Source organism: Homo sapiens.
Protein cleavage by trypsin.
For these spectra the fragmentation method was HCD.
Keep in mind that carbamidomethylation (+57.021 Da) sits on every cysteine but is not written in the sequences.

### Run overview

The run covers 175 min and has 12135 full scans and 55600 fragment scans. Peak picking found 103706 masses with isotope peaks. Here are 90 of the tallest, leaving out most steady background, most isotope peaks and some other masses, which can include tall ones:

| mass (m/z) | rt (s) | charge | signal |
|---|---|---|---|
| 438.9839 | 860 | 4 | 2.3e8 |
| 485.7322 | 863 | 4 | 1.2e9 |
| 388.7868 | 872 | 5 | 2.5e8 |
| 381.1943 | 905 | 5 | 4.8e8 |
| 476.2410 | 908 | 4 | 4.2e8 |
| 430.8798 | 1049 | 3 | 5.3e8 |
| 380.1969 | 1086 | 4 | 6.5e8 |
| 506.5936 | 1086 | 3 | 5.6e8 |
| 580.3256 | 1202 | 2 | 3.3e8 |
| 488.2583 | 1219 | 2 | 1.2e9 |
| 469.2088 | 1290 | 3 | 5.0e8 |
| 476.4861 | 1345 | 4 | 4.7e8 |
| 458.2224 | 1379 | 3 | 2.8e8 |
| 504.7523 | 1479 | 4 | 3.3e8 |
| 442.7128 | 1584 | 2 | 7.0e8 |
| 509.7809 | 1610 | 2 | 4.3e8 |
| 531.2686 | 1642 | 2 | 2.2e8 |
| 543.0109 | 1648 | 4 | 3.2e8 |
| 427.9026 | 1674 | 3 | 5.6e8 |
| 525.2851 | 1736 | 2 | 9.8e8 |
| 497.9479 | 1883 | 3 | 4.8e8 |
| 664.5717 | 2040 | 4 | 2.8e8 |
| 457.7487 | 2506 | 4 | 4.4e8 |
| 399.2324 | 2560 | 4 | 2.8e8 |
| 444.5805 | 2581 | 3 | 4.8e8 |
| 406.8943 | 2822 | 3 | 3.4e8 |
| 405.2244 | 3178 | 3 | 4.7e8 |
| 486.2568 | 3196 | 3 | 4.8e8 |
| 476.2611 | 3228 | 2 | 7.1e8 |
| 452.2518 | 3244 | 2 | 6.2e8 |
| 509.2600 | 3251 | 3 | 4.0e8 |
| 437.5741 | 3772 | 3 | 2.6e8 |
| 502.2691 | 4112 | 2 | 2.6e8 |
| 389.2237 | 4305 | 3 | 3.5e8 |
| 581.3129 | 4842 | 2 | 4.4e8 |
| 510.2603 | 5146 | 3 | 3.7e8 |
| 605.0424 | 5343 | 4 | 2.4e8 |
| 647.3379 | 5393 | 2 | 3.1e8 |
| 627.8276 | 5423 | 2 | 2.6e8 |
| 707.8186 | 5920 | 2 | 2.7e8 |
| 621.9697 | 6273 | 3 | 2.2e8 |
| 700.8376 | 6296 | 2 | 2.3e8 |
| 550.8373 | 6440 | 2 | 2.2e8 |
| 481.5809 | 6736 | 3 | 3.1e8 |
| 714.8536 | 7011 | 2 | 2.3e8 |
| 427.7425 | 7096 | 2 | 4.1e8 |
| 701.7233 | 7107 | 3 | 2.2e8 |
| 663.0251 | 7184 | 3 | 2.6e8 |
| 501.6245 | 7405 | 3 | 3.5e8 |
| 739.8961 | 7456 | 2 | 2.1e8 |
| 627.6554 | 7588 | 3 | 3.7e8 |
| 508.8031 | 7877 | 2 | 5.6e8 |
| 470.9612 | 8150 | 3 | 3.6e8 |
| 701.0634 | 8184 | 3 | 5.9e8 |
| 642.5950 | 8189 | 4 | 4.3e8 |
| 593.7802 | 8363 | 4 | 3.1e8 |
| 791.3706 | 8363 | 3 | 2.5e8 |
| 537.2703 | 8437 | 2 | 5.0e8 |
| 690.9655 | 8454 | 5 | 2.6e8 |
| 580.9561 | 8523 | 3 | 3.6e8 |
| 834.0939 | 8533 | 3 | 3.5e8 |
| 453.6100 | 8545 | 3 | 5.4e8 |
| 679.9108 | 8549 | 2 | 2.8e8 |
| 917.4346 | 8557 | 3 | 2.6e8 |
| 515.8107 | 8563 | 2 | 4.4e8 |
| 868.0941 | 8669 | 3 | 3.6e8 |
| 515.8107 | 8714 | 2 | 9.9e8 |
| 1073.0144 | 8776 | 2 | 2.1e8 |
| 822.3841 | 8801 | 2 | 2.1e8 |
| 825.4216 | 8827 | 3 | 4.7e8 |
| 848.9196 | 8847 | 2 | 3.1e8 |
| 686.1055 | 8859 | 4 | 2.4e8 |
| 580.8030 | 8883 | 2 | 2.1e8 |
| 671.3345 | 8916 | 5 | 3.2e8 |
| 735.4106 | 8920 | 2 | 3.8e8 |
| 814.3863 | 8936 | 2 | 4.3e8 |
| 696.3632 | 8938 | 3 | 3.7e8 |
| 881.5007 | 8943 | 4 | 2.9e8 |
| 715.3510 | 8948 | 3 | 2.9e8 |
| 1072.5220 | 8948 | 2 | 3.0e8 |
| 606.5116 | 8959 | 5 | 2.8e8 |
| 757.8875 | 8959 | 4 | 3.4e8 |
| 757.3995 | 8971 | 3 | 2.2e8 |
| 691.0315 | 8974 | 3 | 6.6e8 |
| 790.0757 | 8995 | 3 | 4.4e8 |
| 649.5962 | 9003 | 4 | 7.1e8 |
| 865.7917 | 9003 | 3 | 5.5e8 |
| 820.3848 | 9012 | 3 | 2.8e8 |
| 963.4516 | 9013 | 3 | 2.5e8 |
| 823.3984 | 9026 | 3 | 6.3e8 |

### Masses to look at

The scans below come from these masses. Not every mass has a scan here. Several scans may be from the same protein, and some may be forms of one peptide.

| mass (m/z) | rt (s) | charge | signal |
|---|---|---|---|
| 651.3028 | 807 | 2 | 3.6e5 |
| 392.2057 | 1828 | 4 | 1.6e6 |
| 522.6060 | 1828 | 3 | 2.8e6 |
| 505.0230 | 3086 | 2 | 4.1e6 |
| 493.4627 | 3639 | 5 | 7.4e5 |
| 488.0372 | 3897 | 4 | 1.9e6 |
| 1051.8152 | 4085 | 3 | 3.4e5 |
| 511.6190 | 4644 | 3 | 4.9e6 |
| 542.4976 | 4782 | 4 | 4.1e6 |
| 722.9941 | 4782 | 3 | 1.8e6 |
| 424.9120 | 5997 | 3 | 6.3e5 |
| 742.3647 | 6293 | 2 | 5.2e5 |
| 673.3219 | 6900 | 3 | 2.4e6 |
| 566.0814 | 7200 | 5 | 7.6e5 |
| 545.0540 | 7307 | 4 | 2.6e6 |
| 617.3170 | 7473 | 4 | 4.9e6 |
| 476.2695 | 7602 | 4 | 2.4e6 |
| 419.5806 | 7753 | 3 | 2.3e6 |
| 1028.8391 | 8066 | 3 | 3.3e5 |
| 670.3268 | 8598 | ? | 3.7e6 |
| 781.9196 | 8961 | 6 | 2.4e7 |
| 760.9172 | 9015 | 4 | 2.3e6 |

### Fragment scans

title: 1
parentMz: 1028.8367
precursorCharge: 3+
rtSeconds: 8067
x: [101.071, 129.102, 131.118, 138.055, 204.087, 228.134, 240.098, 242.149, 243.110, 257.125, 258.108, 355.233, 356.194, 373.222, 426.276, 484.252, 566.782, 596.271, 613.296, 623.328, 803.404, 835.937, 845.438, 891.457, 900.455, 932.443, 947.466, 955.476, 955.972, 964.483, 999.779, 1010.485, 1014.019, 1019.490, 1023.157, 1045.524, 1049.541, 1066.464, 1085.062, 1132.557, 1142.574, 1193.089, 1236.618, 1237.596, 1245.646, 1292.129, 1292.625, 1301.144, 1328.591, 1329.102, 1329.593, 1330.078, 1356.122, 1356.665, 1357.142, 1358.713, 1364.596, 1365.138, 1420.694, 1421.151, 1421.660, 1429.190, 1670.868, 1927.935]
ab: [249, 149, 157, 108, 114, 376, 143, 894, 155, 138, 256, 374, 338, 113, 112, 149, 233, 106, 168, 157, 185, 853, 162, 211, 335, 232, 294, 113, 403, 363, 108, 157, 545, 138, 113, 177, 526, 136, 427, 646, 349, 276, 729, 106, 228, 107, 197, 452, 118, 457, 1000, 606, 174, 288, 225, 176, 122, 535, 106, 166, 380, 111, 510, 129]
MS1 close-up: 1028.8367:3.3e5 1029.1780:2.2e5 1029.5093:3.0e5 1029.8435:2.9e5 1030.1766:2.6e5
Ion assignments: 803.404 = y6 | 932.443 = y7 | 1045.524 = y8 | 1132.557 = y9 | 566.782 = y9++ | 1245.646 = y10 | 623.328 = y10++ | 1358.713 = y11 | 1670.868 = y14 | 835.937 = y14++ | 900.455 = y15++ | 1927.935 = y16 | 964.483 = y16++ | 1014.019 = y17++ | 1049.541 = y18++ | 1085.062 = y19++ | 1142.574 = y20++ | 1193.089 = y21++ | 1236.618 = y22++ | 1301.144 = y23++ | 1365.138 = y24++ | 1429.190 = y25++ | 228.134 = b2 | 356.194 = b3 | 484.252 = b4 | 613.296 = b5 | 129.102 = y1-H2O | 891.457 = y15-H2O++ | 955.476 = y16-H2O++ | 955.972 = y16-NH3++ | 1292.129 = y23-H2O++ | 1292.625 = y23-NH3++ | 1356.665 = y24-NH3++ | 1420.694 = y25-NH3++ | 596.271 = b5-NH3 | 1023.157 = parent-NH3+++ | 240.098 = internal-QE-H2O | 242.149 = internal-QL | 243.110 = internal-NQ | 257.125 = internal-QQ | 258.108 = internal-QE | 355.233 = internal-QLI | 101.071 = immonium Q
First choice: INQQESTDAAVQEPSQLISLEEENQRK - confident, 99%

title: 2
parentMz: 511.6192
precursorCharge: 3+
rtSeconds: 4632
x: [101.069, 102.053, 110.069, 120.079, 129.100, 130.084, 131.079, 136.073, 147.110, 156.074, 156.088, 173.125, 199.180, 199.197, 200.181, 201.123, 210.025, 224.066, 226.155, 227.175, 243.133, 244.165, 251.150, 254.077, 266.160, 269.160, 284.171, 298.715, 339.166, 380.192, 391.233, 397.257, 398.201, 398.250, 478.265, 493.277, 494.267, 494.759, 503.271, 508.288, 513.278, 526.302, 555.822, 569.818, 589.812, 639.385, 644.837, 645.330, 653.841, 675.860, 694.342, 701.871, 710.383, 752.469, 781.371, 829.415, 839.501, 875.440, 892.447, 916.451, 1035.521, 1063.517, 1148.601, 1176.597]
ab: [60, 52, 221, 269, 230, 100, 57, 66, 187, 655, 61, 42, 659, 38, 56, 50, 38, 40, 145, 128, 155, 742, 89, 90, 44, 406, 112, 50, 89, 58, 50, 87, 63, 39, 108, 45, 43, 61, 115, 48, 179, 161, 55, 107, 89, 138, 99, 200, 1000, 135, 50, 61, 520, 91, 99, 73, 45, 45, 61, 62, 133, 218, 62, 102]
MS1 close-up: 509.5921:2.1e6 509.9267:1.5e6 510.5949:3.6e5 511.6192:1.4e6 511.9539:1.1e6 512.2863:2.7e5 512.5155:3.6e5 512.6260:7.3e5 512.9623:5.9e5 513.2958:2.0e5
Ion assignments: 147.110 = y1 | 244.165 = y2 | 391.233 = y3 | 478.265 = y4 | 694.342 = y6 | 781.371 = y7 | 589.812 = y10++ | 653.841 = y11++ | 710.383 = y12++ | 227.175 = b2 | 839.501 = b7 | 130.084 = y1-NH3 | 226.155 = y2-H2O | 644.837 = y11-H2O++ | 645.330 = y11-NH3++ | 701.871 = y12-NH3++ | 199.180 = a2 | 398.250 = internal-LQR | 101.069 = immonium Q | 120.079 = immonium F
First choice: LLQRIQSSESFPK - confident, 99%

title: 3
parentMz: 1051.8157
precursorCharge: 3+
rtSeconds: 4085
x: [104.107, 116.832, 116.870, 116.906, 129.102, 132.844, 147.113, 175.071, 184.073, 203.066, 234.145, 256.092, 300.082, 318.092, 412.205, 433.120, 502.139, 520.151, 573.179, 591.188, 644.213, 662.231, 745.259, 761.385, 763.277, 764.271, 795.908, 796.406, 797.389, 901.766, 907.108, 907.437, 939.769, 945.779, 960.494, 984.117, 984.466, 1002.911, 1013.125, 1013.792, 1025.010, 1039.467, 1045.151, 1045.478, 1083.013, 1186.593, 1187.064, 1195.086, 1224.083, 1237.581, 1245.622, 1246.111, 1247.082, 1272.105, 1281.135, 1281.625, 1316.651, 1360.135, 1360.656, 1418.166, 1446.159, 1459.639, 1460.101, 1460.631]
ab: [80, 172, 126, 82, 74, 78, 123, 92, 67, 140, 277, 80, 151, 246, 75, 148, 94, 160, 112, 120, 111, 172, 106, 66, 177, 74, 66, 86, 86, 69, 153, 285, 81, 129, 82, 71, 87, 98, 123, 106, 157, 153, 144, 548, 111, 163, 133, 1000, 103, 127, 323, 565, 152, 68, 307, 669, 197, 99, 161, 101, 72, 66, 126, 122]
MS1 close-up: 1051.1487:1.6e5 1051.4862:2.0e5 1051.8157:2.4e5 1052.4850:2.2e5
Ion assignments: 147.113 = y1 | 234.145 = y2 | 795.908 = y15++ | 960.494 = y18++ | 1025.010 = y19++ | 1195.086 = y22++ | 1245.622 = y23++ | 1281.135 = y24++ | 1316.651 = y25++ | 1360.135 = y26++ | 203.066 = b2 | 318.092 = b3 | 433.120 = b4 | 520.151 = b5 | 591.188 = b6 | 662.231 = b7 | 763.277 = b8 | 1459.639 = b28++ | 129.102 = y1-H2O | 1186.593 = y22-NH3++ | 1272.105 = y24-H2O++ | 300.082 = b3-H2O | 502.139 = b5-H2O | 573.179 = b6-H2O | 644.213 = b7-H2O | 745.259 = b8-H2O | 175.071 = a2 | 1045.151 = parent-H2O+++ | 1045.478 = parent-NH3+++ | 796.406 = y15++ isotope
First choice: DSDDSAATPQDETVEERGRNEGLSSGTLSK selected as M+2 - fairly confident, 90%

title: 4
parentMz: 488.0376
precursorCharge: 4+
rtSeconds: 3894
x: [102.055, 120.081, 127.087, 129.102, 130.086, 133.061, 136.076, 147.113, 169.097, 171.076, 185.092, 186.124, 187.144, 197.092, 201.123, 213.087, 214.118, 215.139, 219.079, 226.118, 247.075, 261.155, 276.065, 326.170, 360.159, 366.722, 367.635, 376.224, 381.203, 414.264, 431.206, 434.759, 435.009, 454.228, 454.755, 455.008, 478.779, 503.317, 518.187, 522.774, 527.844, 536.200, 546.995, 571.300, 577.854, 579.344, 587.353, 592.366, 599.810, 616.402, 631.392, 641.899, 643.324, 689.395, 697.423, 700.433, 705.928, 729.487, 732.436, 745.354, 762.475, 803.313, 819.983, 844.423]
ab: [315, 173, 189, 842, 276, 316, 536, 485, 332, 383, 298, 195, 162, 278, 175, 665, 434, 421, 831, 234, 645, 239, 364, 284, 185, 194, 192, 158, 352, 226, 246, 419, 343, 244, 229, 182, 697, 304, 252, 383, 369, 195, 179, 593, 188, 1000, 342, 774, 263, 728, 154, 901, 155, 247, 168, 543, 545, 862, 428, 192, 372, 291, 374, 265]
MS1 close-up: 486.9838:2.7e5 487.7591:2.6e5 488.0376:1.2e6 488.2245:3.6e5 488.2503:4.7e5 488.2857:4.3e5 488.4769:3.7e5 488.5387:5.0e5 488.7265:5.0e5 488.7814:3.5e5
Ion assignments: 147.113 = y1 | 414.264 = y7++ | 527.844 = y9++ | 592.366 = y10++ | 641.899 = y11++ | 705.928 = y12++ | 762.475 = y13++ | 819.983 = y14++ | 546.995 = y14+++ | 579.344 = y15+++ | 434.759 = y15++++ | 214.118 = b2 | 129.102 = y1-H2O | 130.086 = y1-NH3 | 697.423 = y12-NH3++ | 197.092 = b2-NH3 | 186.124 = a2 | 326.170 = internal-PDL | 454.228 = internal-PDLQ | 102.055 = immonium E | 435.009 = y15++++ isotope
First choice: VNPDLQVEVKPSIRARK - confident, 99%
Likely co-fragmented peptide: DMLLEVKK, 2+, precursor 488.28. Ions: 247.075 = b2 | 360.159 = b3 | 503.317 = y4 | 616.402 = y5 | 729.487 = y6

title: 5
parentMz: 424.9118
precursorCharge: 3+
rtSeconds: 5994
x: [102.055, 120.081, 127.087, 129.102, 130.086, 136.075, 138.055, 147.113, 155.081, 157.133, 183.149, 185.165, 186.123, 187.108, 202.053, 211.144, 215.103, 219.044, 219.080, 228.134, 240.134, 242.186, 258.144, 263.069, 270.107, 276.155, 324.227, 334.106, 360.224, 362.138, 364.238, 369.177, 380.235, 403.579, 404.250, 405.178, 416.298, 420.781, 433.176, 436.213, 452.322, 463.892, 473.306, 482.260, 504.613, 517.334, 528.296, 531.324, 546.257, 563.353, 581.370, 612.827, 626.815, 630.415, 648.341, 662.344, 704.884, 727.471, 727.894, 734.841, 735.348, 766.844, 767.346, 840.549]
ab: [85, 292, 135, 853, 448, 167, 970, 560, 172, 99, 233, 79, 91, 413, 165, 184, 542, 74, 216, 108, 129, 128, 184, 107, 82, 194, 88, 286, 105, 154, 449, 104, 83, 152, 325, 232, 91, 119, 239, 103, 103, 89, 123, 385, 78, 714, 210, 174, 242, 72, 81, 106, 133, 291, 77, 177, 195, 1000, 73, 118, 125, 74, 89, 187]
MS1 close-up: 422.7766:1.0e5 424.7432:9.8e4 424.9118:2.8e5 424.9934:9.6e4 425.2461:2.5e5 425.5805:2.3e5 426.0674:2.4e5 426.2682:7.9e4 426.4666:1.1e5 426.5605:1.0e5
Ion assignments: 147.113 = y1 | 276.155 = y2 | 404.250 = y3 | 517.334 = y4 | 630.415 = y5 | 727.471 = y6 | 364.238 = y6++ | 840.549 = y7 | 420.781 = y7++ | 219.080 = b2 | 334.106 = b3 | 433.176 = b4 | 546.257 = b5 | 129.102 = y1-H2O | 130.086 = y1-NH3 | 258.144 = y2-H2O | 155.081 = b2-CH4SO | 270.107 = b3-CH4SO | 369.177 = b4-CH4SO | 482.260 = b5-CH4SO | 405.178 = a4 | 403.579 = parent-CH4SO+++ | 324.227 = internal-LPI | 362.138 = internal-M(ox)DV | 452.322 = internal-PILK | 102.055 = immonium E
First choice: AM(ox)DVLPILKEK - confident, 99%

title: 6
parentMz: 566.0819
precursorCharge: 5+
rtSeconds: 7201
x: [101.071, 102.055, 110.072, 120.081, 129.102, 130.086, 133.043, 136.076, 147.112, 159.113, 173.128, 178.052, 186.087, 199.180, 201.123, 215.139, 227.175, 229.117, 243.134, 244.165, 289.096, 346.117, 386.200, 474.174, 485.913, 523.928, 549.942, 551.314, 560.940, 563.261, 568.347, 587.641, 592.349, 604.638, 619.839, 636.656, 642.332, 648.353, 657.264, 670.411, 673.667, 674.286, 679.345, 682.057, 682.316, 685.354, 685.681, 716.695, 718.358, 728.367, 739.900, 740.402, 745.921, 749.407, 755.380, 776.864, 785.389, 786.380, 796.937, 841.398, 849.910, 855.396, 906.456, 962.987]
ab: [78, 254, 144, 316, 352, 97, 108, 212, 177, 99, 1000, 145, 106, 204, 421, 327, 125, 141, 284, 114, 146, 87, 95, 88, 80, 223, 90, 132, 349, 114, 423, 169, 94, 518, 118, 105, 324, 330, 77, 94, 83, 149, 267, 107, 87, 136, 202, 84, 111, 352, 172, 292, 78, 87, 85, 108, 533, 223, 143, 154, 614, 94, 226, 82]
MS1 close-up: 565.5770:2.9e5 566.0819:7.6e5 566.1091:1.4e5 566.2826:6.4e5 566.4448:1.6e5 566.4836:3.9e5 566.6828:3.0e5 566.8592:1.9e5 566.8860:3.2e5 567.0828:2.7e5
Ion assignments: 147.112 = y1 | 551.314 = y9++ | 619.839 = y10++ | 648.353 = y11++ | 728.367 = y12++ | 485.913 = y12+++ | 785.389 = y13++ | 523.928 = y13+++ | 849.910 = y14++ | 906.456 = y15++ | 604.638 = y15+++ | 962.987 = y16++ | 642.332 = y16+++ | 685.354 = y17+++ | 201.123 = b2 | 386.200 = b4 | 674.286 = b6 | 129.102 = y1-H2O | 130.086 = y1-NH3 | 776.864 = y13-NH3++ | 841.398 = y14-NH3++ | 657.264 = b6-NH3 | 173.128 = a2 | 244.165 = a3 | 186.087 = internal-AN | 199.180 = internal-LL-CO | 215.139 = internal-EL-CO | 227.175 = internal-LL | 229.117 = internal-VE | 243.134 = internal-EL | 289.096 = internal-CQ | 346.117 = internal-ANC | 474.174 = internal-ANCQ | 101.071 = immonium Q | 102.055 = immonium E | 110.072 = immonium H | 133.043 = immonium C(cam)
First choice: SIANCQVELLENCGHSVVMERPRK - confident, 99%

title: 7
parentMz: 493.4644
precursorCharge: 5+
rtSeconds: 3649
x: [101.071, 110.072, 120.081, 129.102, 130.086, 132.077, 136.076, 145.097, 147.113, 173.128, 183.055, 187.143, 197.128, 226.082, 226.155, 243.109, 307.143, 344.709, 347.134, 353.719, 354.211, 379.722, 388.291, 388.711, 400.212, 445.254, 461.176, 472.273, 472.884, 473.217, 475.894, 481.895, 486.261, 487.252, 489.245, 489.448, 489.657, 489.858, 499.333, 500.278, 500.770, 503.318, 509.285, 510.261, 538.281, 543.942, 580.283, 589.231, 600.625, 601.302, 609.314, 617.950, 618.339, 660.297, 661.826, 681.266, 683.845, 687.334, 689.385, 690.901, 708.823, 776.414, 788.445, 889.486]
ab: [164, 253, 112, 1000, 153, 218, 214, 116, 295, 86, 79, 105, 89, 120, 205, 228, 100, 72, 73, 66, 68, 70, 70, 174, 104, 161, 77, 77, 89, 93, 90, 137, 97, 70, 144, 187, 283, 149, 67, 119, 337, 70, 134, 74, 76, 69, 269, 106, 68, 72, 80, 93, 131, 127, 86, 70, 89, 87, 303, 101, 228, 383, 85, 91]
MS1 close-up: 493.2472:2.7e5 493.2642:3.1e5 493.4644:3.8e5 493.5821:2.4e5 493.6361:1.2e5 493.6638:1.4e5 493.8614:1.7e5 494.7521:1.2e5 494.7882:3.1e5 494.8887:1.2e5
Ion assignments: 147.113 = y1 | 307.143 = y2 | 681.266 = y5 | 660.297 = y10++ | 708.823 = y11++ | 472.884 = y11+++ | 580.283 = y14+++ | 129.102 = y1-H2O | 130.086 = y1-NH3 | 353.719 = b6-NH3++ | 101.071 = a1 | 489.657 = parent-NH3^5 | 354.211 = internal-PKQ | 110.072 = immonium H | 136.076 = immonium Y | 473.217 = y11+++ isotope | 489.858 = parent-NH3^5 isotope
First choice: QLKPKQPPKPPQIHYCDVCK selected as M+2 - fairly confident, 85%

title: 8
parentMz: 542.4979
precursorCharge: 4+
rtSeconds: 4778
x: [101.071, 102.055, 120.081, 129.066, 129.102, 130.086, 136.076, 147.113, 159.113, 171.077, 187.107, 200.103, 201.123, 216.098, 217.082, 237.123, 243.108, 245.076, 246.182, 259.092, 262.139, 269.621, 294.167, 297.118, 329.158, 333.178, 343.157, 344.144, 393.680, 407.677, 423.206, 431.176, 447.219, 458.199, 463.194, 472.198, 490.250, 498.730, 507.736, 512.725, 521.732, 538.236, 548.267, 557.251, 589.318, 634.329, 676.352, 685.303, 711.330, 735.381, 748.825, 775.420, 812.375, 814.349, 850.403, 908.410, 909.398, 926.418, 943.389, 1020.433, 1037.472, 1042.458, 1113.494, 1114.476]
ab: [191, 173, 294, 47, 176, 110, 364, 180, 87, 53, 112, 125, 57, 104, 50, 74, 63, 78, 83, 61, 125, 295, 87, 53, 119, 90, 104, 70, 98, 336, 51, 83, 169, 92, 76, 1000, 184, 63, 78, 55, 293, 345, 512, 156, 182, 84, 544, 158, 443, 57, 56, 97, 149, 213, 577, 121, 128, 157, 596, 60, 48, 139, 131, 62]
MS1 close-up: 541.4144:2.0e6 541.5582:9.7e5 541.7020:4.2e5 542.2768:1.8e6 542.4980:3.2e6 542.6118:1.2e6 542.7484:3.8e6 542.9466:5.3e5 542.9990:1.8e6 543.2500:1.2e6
Ion assignments: 147.113 = y1 | 262.139 = y2 | 333.178 = y3 | 447.219 = y4 | 548.267 = y5 | 711.330 = y6 | 812.375 = y7 | 926.418 = y8 | 294.167 = b2 | 423.206 = b3 | 538.236 = b4 | 269.621 = b4++ | 685.303 = b5 | 343.157 = b5++ | 814.349 = b6 | 407.677 = b6++ | 943.389 = b7 | 472.198 = b7++ | 1042.458 = b8 | 521.732 = b8++ | 1113.494 = b9 | 557.251 = b9++ | 129.102 = y1-H2O | 130.086 = y1-NH3 | 908.410 = y8-H2O | 909.398 = y8-NH3 | 463.194 = b7-H2O++ | 512.725 = b8-H2O++ | 200.103 = internal-AQ | 216.098 = internal-NT | 217.082 = internal-ED-CO | 243.108 = internal-QN | 245.076 = internal-ED | 259.092 = internal-EE | 101.071 = immonium Q | 102.055 = immonium E | 120.081 = immonium F | 136.076 = immonium Y
First choice: RHEDFEEVAQNTYTNADK - confident, 99%
Likely co-fragmented peptide: GGIRYSTDVSVDEVK, 3+, precursor 542.28. Ions: 246.182 = y2 | 490.250 = y4 | 589.318 = y5 | 634.329 = b6 | 676.352 = y6 | 735.381 = b7 | 775.420 = y7 | 850.403 = b8

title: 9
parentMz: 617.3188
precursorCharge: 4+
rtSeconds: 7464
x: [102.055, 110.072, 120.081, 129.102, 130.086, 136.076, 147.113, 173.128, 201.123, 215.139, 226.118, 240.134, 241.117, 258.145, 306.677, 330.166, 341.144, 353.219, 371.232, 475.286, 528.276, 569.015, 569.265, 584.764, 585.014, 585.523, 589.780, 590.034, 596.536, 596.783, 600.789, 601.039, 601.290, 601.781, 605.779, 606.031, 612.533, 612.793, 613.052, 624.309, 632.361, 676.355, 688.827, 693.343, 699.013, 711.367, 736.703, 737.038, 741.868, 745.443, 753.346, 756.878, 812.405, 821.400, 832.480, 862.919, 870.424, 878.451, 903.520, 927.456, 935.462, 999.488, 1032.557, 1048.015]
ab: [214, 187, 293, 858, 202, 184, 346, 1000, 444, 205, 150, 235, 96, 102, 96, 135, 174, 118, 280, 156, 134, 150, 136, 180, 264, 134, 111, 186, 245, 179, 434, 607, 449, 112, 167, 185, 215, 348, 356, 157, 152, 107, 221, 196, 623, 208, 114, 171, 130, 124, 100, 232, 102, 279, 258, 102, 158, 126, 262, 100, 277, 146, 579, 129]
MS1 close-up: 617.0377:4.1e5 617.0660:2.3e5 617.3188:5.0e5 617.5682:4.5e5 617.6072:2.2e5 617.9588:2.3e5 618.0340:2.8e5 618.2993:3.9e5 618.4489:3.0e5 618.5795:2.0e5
Ion assignments: 147.113 = y1 | 475.286 = y4 | 306.677 = y5++ | 870.424 = y7 | 756.878 = y13++ | 821.400 = y14++ | 935.462 = y16++ | 999.488 = y17++ | 1048.015 = y18++ | 699.013 = y18+++ | 736.703 = y19+++ | 258.145 = b2 | 371.232 = b3 | 711.367 = b6 | 676.355 = b12++ | 741.868 = b13++ | 862.919 = b15++ | 927.456 = b16++ | 693.343 = b18+++ | 129.102 = y1-H2O | 130.086 = y1-NH3 | 812.405 = y14-H2O++ | 240.134 = b2-H2O | 241.117 = b2-NH3 | 353.219 = b3-H2O | 341.144 = internal-PQD | 102.055 = immonium E | 110.072 = immonium H | 737.038 = y19+++ isotope
First choice: KELPQDLEGARNMIEEHSQLK selected as M+1 - confident, 99%

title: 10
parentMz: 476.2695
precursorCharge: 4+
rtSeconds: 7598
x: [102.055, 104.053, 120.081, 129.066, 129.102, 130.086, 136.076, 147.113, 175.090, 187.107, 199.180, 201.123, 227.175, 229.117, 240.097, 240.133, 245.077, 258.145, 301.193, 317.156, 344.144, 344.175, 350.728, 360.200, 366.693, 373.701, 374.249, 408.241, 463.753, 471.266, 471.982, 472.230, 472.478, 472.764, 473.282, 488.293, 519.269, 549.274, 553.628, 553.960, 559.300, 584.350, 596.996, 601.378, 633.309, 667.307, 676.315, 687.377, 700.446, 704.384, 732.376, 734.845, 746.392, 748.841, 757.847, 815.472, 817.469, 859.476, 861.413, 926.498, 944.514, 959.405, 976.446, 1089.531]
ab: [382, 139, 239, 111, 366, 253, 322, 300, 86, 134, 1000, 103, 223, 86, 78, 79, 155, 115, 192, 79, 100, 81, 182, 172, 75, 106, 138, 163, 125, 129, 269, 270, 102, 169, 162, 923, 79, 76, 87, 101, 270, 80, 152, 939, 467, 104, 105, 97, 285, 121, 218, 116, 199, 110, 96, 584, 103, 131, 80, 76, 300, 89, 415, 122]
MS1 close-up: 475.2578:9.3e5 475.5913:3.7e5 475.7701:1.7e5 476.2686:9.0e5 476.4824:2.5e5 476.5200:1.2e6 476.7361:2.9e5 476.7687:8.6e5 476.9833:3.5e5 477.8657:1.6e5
Ion assignments: 147.113 = y1 | 488.293 = y4 | 601.378 = y5 | 301.193 = y5++ | 700.446 = y6 | 350.728 = y6++ | 815.472 = y7 | 408.241 = y7++ | 944.514 = y8 | 472.764 = y8++ | 559.300 = y14+++ | 596.996 = y15+++ | 227.175 = b2 | 859.476 = b7 | 129.102 = y1-H2O | 130.086 = y1-NH3 | 471.266 = y4-NH3 | 584.350 = y5-NH3 | 926.498 = y8-H2O | 463.753 = y8-H2O++ | 199.180 = a2 | 201.123 = internal-VE-CO | 229.117 = internal-VE | 245.077 = internal-ED | 344.144 = internal-VED | 519.269 = internal-FRNT | 102.055 = immonium E | 120.081 = immonium F
First choice: LLFRNTNVEDVLNARK - confident, 99%

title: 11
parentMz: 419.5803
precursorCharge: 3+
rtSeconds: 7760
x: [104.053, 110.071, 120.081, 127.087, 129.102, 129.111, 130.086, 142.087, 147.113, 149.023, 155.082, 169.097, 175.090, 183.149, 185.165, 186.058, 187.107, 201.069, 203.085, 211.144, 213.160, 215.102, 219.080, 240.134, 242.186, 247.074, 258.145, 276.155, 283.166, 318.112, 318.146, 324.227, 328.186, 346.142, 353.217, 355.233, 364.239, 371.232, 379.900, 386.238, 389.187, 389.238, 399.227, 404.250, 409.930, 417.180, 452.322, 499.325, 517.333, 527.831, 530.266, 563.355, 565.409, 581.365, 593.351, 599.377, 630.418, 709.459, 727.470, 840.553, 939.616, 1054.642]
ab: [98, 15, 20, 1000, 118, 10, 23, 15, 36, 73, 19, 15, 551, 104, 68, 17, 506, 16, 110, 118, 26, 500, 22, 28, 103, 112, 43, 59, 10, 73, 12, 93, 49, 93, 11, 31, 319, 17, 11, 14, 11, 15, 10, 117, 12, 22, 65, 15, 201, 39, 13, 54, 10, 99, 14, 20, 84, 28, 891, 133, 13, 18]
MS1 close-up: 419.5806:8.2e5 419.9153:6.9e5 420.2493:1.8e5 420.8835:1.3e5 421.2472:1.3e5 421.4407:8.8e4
Against scan 5, the neutral mass is about 15.99 Da lighter. Recurring here: that scan's y1, y2, y3, y4, y5, y6, y6++ and y7. Moved by the same mass: that scan's b2 to 203.085, b3 to 318.112, b4 to 417.180, b5 to 530.266.
Ion assignments: 147.113 = y1 | 276.155 = y2 | 404.250 = y3 | 517.333 = y4 | 630.418 = y5 | 727.470 = y6 | 364.239 = y6++ | 840.553 = y7 | 939.616 = y8 | 1054.642 = y9 | 527.831 = y9++ | 593.351 = y10++ | 203.085 = b2 | 318.112 = b3 | 417.180 = b4 | 530.266 = b5 | 129.102 = y1-H2O | 130.086 = y1-NH3 | 258.145 = y2-H2O | 386.238 = y3-H2O | 499.325 = y4-H2O | 709.459 = y6-H2O | 355.233 = y6-H2O++ | 175.090 = a2 | 389.187 = a4 | 183.149 = internal-LP-CO | 185.165 = internal-VL-CO | 187.107 = internal-DV-CO | 211.144 = internal-LP | 213.160 = internal-VL | 215.102 = internal-DV | 219.080 = internal-MD-CO | 242.186 = internal-LK | 247.074 = internal-MD | 324.227 = internal-LPI | 328.186 = internal-DVL | 346.142 = internal-MDV | 353.217 = internal-LKE-H2O | 371.232 = internal-LKE | 452.322 = internal-PILK | 581.365 = internal-PILKE | 104.053 = immonium M
First choice: AMDVLPILKEK - confident, 99%

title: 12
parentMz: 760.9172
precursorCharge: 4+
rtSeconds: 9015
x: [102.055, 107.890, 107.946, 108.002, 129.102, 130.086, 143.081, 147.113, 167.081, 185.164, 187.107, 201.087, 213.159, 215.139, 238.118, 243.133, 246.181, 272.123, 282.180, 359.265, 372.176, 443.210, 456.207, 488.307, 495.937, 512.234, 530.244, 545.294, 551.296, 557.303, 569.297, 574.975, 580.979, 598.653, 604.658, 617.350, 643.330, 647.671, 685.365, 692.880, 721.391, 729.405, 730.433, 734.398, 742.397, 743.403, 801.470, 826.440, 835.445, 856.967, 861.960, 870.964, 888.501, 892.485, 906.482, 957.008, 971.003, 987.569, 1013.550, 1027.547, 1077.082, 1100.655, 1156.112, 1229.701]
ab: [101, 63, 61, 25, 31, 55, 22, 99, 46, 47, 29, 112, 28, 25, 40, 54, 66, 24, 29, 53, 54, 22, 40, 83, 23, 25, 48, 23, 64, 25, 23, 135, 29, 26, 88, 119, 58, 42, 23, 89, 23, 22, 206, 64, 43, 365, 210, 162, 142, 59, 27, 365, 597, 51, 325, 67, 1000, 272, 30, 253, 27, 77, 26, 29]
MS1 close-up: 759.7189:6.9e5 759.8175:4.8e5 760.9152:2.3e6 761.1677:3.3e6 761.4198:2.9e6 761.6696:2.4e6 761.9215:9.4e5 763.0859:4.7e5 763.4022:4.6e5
Ion assignments: 147.113 = y1 | 246.181 = y2 | 359.265 = y3 | 488.307 = y4 | 617.350 = y5 | 730.433 = y6 | 801.470 = y7 | 888.501 = y8 | 987.569 = y9 | 1100.655 = y10 | 1229.701 = y11 | 692.880 = b13++ | 743.403 = b14++ | 495.937 = b14+++ | 835.445 = b16++ | 557.303 = b16+++ | 870.964 = b17++ | 580.979 = b17+++ | 906.482 = b18++ | 604.658 = b18+++ | 971.003 = b19++ | 647.671 = b19+++ | 1027.547 = b20++ | 685.365 = b20+++ | 1077.082 = b21++ | 1156.112 = b23++ | 129.102 = y1-H2O | 130.086 = y1-NH3 | 721.391 = y14-NH3++ | 734.398 = b14-H2O++ | 826.440 = b16-H2O++ | 861.960 = b17-H2O++ | 143.081 = internal-AA | 185.164 = internal-LV-CO | 187.107 = internal-VS | 201.087 = internal-AE | 213.159 = internal-LV | 215.139 = internal-EL-CO | 243.133 = internal-EL | 272.123 = internal-AAE | 372.176 = internal-IEE | 443.210 = internal-AIEE | 456.207 = internal-PSAAE | 102.055 = immonium E
First choice: ASSRLLVRPTSSETPSAAELVSAIEELVK - confident, 99%

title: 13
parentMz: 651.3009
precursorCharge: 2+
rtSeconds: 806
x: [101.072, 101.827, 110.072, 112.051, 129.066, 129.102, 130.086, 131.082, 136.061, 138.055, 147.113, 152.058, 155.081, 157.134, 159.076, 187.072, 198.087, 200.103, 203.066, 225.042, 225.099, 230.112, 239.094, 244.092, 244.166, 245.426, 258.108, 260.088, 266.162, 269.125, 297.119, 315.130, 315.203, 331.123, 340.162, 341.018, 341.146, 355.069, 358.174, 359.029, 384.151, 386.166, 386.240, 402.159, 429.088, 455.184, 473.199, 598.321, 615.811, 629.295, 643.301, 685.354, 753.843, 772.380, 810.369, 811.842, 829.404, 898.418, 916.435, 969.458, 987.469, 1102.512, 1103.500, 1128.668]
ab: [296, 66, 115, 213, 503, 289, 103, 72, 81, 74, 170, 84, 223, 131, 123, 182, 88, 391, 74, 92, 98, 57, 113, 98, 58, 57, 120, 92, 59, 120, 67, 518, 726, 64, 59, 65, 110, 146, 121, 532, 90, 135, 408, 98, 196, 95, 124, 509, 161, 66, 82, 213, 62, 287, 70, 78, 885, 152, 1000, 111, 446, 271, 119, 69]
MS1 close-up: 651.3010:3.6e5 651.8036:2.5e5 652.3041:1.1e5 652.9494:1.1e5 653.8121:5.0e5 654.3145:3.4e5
Ion assignments: 147.113 = y1 | 315.203 = y3 | 386.240 = y4 | 598.321 = y6 | 685.354 = y7 | 772.380 = y8 | 829.404 = y9 | 916.435 = y10 | 987.469 = y11 | 129.066 = b2 | 200.103 = b3 | 315.130 = b4 | 386.166 = b5 | 473.199 = b6 | 129.102 = y1-H2O | 130.086 = y1-NH3 | 898.418 = y10-H2O | 969.458 = y11-H2O | 297.119 = b4-H2O | 455.184 = b6-H2O | 101.072 = a2 | 358.174 = a5 | 131.082 = internal-AS-CO | 159.076 = internal-AS | 187.072 = internal-AN(deam) | 258.108 = internal-AAN(deam) | 331.123 = internal-N(deam)ASG
First choice: GAAN(deam)ASGSSPDAPAK - confident, 99%

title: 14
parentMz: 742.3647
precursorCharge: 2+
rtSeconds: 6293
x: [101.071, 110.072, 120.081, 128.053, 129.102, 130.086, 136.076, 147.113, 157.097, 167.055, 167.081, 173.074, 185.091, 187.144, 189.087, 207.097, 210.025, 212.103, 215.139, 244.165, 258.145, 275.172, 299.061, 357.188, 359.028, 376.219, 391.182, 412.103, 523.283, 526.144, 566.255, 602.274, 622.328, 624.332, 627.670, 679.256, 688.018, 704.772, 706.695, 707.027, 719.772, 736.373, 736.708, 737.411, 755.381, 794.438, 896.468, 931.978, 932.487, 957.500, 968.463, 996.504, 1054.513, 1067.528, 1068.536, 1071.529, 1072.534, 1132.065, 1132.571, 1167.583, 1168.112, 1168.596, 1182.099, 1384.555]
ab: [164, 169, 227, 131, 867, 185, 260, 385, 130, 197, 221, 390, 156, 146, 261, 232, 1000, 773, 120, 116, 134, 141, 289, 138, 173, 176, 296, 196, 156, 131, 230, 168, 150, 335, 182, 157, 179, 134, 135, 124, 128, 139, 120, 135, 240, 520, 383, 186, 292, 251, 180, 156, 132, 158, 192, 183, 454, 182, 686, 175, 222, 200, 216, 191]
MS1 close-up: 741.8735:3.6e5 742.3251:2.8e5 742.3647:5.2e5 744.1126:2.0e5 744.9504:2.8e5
Ion assignments: none
First choice: no reliable match

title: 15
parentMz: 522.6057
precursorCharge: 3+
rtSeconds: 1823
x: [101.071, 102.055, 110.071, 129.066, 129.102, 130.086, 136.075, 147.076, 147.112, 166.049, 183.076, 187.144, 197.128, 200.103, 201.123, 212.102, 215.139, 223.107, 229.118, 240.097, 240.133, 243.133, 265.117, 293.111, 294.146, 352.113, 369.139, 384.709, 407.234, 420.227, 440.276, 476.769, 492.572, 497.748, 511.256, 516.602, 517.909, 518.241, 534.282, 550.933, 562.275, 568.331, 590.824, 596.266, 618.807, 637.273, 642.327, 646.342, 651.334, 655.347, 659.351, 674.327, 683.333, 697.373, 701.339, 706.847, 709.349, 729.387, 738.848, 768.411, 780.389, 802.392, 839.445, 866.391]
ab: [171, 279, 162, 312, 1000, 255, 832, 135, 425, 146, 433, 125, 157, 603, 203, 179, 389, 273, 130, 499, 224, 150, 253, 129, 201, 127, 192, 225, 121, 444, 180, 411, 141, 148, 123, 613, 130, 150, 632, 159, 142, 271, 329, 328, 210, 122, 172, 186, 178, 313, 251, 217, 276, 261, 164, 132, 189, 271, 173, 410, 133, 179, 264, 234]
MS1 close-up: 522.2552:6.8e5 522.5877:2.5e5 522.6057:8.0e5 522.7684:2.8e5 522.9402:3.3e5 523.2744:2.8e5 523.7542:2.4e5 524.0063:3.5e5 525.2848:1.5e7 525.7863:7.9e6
Ion assignments: 147.112 = y1 | 440.276 = y3 | 568.331 = y4 | 697.373 = y5 | 768.411 = y6 | 384.709 = y6++ | 839.445 = y7 | 420.227 = y7++ | 476.769 = y8++ | 534.282 = y9++ | 590.824 = y10++ | 655.347 = y11++ | 129.102 = y1-H2O | 130.086 = y1-NH3 | 646.342 = y11-H2O++ | 240.097 = b2-NH3 | 369.139 = b3-NH3 | 596.266 = b5-H2O | 709.349 = b6-H2O | 780.389 = b7-H2O | 101.071 = a1 | 516.602 = parent-H2O+++ | 201.123 = internal-LD-CO | 215.139 = internal-EL-CO | 229.118 = internal-LD | 243.133 = internal-EL | 102.055 = immonium E | 110.071 = immonium H
First choice: QQELDLAAEQHRK - confident, 99%

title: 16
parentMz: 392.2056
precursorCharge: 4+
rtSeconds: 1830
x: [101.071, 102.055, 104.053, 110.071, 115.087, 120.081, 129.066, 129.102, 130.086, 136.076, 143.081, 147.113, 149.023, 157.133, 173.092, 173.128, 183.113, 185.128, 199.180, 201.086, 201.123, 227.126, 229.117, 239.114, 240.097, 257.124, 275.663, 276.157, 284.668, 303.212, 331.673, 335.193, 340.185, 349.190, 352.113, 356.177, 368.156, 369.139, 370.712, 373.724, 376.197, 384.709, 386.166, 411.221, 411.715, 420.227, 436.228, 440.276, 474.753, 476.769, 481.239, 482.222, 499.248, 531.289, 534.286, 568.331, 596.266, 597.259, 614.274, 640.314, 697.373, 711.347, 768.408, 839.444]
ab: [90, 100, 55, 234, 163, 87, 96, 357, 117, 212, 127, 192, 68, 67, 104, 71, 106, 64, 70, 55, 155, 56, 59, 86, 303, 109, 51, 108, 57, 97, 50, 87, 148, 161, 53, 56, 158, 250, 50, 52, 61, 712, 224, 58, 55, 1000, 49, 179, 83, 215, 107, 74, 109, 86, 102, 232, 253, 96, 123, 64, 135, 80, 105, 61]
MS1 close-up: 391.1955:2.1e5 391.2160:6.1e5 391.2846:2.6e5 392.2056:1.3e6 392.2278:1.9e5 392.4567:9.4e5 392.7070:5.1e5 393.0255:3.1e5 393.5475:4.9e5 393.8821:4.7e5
The same neutral mass as scan 15, in a different charge state and at about the same time. Recurring here: that scan's y4, y5, y6, y6++, y7, y7++, y8++ and y9++.
Ion assignments: 147.113 = y1 | 303.212 = y2 | 440.276 = y3 | 568.331 = y4 | 284.668 = y4++ | 697.373 = y5 | 349.190 = y5++ | 768.408 = y6 | 384.709 = y6++ | 839.444 = y7 | 420.227 = y7++ | 476.769 = y8++ | 534.286 = y9++ | 257.124 = b2 | 386.166 = b3 | 499.248 = b4 | 614.274 = b5 | 129.102 = y1-H2O | 130.086 = y1-NH3 | 276.157 = y4-NH3++ | 340.185 = y5-H2O++ | 376.197 = y6-NH3++ | 411.221 = y7-H2O++ | 411.715 = y7-NH3++ | 239.114 = b2-H2O | 240.097 = b2-NH3 | 368.156 = b3-H2O | 369.139 = b3-NH3 | 481.239 = b4-H2O | 482.222 = b4-NH3 | 596.266 = b5-H2O | 101.071 = a1 | 115.087 = internal-AA-CO | 143.081 = internal-AA | 157.133 = internal-LA-CO | 173.092 = internal-AE-CO | 185.128 = internal-LA | 201.086 = internal-AE | 201.123 = internal-LD-CO | 229.117 = internal-LD | 102.055 = immonium E | 110.071 = immonium H
First choice: QQELDLAAEQHRK - confident, 99%

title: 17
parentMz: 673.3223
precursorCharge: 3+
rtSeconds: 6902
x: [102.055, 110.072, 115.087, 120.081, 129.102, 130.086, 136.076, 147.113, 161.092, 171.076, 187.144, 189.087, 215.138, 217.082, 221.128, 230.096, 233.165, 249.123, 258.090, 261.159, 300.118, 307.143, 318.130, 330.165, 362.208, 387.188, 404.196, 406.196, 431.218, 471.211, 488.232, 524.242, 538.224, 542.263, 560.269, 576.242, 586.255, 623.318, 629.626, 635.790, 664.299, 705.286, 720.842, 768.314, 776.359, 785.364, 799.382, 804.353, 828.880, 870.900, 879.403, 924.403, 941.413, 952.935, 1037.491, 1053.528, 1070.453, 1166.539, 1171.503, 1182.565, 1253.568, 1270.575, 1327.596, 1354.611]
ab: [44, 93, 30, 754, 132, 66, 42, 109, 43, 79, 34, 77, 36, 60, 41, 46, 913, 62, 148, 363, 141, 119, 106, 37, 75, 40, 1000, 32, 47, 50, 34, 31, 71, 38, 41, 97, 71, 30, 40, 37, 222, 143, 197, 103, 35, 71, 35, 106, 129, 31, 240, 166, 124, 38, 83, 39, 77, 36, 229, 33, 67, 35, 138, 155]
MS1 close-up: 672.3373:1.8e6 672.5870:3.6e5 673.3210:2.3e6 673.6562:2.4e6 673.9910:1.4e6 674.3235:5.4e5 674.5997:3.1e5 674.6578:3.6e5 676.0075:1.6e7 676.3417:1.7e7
Ion assignments: 147.113 = y1 | 307.143 = y2 | 404.196 = y3 | 576.242 = y5 | 705.286 = y6 | 804.353 = y7 | 941.413 = y8 | 471.211 = y8++ | 1070.453 = y9 | 1171.503 = y10 | 586.255 = y10++ | 1270.575 = y11 | 635.790 = y11++ | 1327.596 = y12 | 664.299 = y12++ | 720.842 = y13++ | 785.364 = y14++ | 828.880 = y15++ | 879.403 = y16++ | 952.935 = y17++ | 261.159 = b2 | 362.208 = b3 | 129.102 = y1-H2O | 130.086 = y1-NH3 | 776.359 = y14-H2O++ | 560.269 = b5-H2O | 233.165 = a2 | 161.092 = internal-TS-CO | 171.076 = internal-TS-H2O | 189.087 = internal-TS | 217.082 = internal-SE | 221.128 = internal-FT-CO | 230.096 = internal-PC-CO | 249.123 = internal-FT | 258.090 = internal-PC | 300.118 = internal-TSE-H2O | 318.130 = internal-TSE | 330.165 = internal-SEL | 387.188 = internal-SELG | 102.055 = immonium E | 110.072 = immonium H | 120.081 = immonium F
First choice: LFTSELGVTEHVEGDPCK - confident, 99%

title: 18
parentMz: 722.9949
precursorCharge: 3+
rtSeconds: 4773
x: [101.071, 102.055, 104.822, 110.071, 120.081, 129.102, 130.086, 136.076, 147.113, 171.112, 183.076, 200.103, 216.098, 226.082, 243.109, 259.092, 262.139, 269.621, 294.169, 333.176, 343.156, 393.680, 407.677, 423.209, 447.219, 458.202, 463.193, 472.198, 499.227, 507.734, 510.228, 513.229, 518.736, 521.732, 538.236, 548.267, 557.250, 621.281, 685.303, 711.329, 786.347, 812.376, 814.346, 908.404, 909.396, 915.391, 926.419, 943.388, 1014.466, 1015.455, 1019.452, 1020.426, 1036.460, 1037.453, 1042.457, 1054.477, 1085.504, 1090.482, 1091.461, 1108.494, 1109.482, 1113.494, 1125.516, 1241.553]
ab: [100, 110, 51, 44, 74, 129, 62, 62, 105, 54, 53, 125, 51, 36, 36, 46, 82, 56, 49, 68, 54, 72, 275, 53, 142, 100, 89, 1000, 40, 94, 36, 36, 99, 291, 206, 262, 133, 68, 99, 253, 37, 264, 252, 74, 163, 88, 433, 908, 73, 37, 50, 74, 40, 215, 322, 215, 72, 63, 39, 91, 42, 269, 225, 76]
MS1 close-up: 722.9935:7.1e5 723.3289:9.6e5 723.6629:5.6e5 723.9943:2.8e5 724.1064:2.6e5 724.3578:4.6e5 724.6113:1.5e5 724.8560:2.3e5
The same neutral mass as scan 8, in a different charge state and at about the same time. Recurring here: scan 8's y1, y2, y3, y4, y5, y6, y7 and y8.
Ion assignments: 147.113 = y1 | 262.139 = y2 | 333.176 = y3 | 447.219 = y4 | 548.267 = y5 | 711.329 = y6 | 812.376 = y7 | 926.419 = y8 | 1054.477 = y9 | 1125.516 = y10 | 294.169 = b2 | 423.209 = b3 | 538.236 = b4 | 269.621 = b4++ | 685.303 = b5 | 343.156 = b5++ | 814.346 = b6 | 407.677 = b6++ | 943.388 = b7 | 472.198 = b7++ | 1042.457 = b8 | 521.732 = b8++ | 1113.494 = b9 | 557.250 = b9++ | 1241.553 = b10 | 621.281 = b10++ | 129.102 = y1-H2O | 130.086 = y1-NH3 | 908.404 = y8-H2O | 909.396 = y8-NH3 | 1036.460 = y9-H2O | 1037.453 = y9-NH3 | 518.736 = y9-H2O++ | 1108.494 = y10-NH3 | 463.193 = b7-H2O++ | 786.347 = a6 | 915.391 = a7 | 1014.466 = a8 | 1085.504 = a9 | 171.112 = internal-VA | 200.103 = internal-AQ | 216.098 = internal-NT | 243.109 = internal-QN | 259.092 = internal-EE | 101.071 = immonium Q | 102.055 = immonium E | 110.071 = immonium H | 120.081 = immonium F | 136.076 = immonium Y
First choice: RHEDFEEVAQNTYTNADK - confident, 99%

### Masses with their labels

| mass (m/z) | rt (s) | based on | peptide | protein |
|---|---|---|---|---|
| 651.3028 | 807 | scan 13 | GAAN(deam)ASGSSPDAPAK | TRIO |
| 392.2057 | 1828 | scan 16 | QQELDLAAEQHRK | TRIO |
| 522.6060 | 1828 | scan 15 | QQELDLAAEQHRK | TRIO |
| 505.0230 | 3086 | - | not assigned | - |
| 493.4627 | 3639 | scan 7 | QLKPKQPPKPPQIHYCDVCK selected as M+2 | ZFR |
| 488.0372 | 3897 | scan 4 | VNPDLQVEVKPSIRARK | ZFR |
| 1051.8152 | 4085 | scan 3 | DSDDSAATPQDETVEERGRNEGLSSGTLSK selected as M+2 | TRIO |
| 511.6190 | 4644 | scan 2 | LLQRIQSSESFPK | TRIO |
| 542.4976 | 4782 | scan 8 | RHEDFEEVAQNTYTNADK | TRIO |
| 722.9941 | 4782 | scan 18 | RHEDFEEVAQNTYTNADK | TRIO |
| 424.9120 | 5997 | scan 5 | AM(ox)DVLPILKEK | TRIO |
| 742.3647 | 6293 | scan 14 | not assigned | - |
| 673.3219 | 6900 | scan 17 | LFTSELGVTEHVEGDPCK | TRIO |
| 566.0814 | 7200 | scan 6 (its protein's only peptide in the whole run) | SIANCQVELLENCGHSVVMERPRK | ABHD6 (rests on one peptide) |
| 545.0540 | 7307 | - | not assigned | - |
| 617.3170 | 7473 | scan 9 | KELPQDLEGARNMIEEHSQLK selected as M+1 | TRIO |
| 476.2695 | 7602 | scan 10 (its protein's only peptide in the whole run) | LLFRNTNVEDVLNARK | CCDC43 (rests on one peptide) |
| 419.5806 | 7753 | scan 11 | AMDVLPILKEK | TRIO |
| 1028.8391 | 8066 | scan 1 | INQQESTDAAVQEPSQLISLEEENQRK | ICA1 |
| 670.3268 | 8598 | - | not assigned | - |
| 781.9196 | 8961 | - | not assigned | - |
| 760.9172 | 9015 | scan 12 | ASSRLLVRPTSSETPSAAELVSAIEELVK | TRIO |

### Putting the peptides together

- Scans 2, 3, 5, 8, 9, 11, 12, 13, 15, 16, 17 and 18: 9 peptides of Triple functional domain protein (TRIO, O75962). These scans cover residues 62-72, 244-264, 282-294, 609-626, 889-901, 1537-1554, 1817-1846, 1890-1918 and 2421-2435 of its 3097 residues.
- Scans 4 and 7: 2 peptides of Zinc finger RNA-binding protein (ZFR, Q96KR1). These scans cover residues 318-337 and 614-630 of its 1074 residues.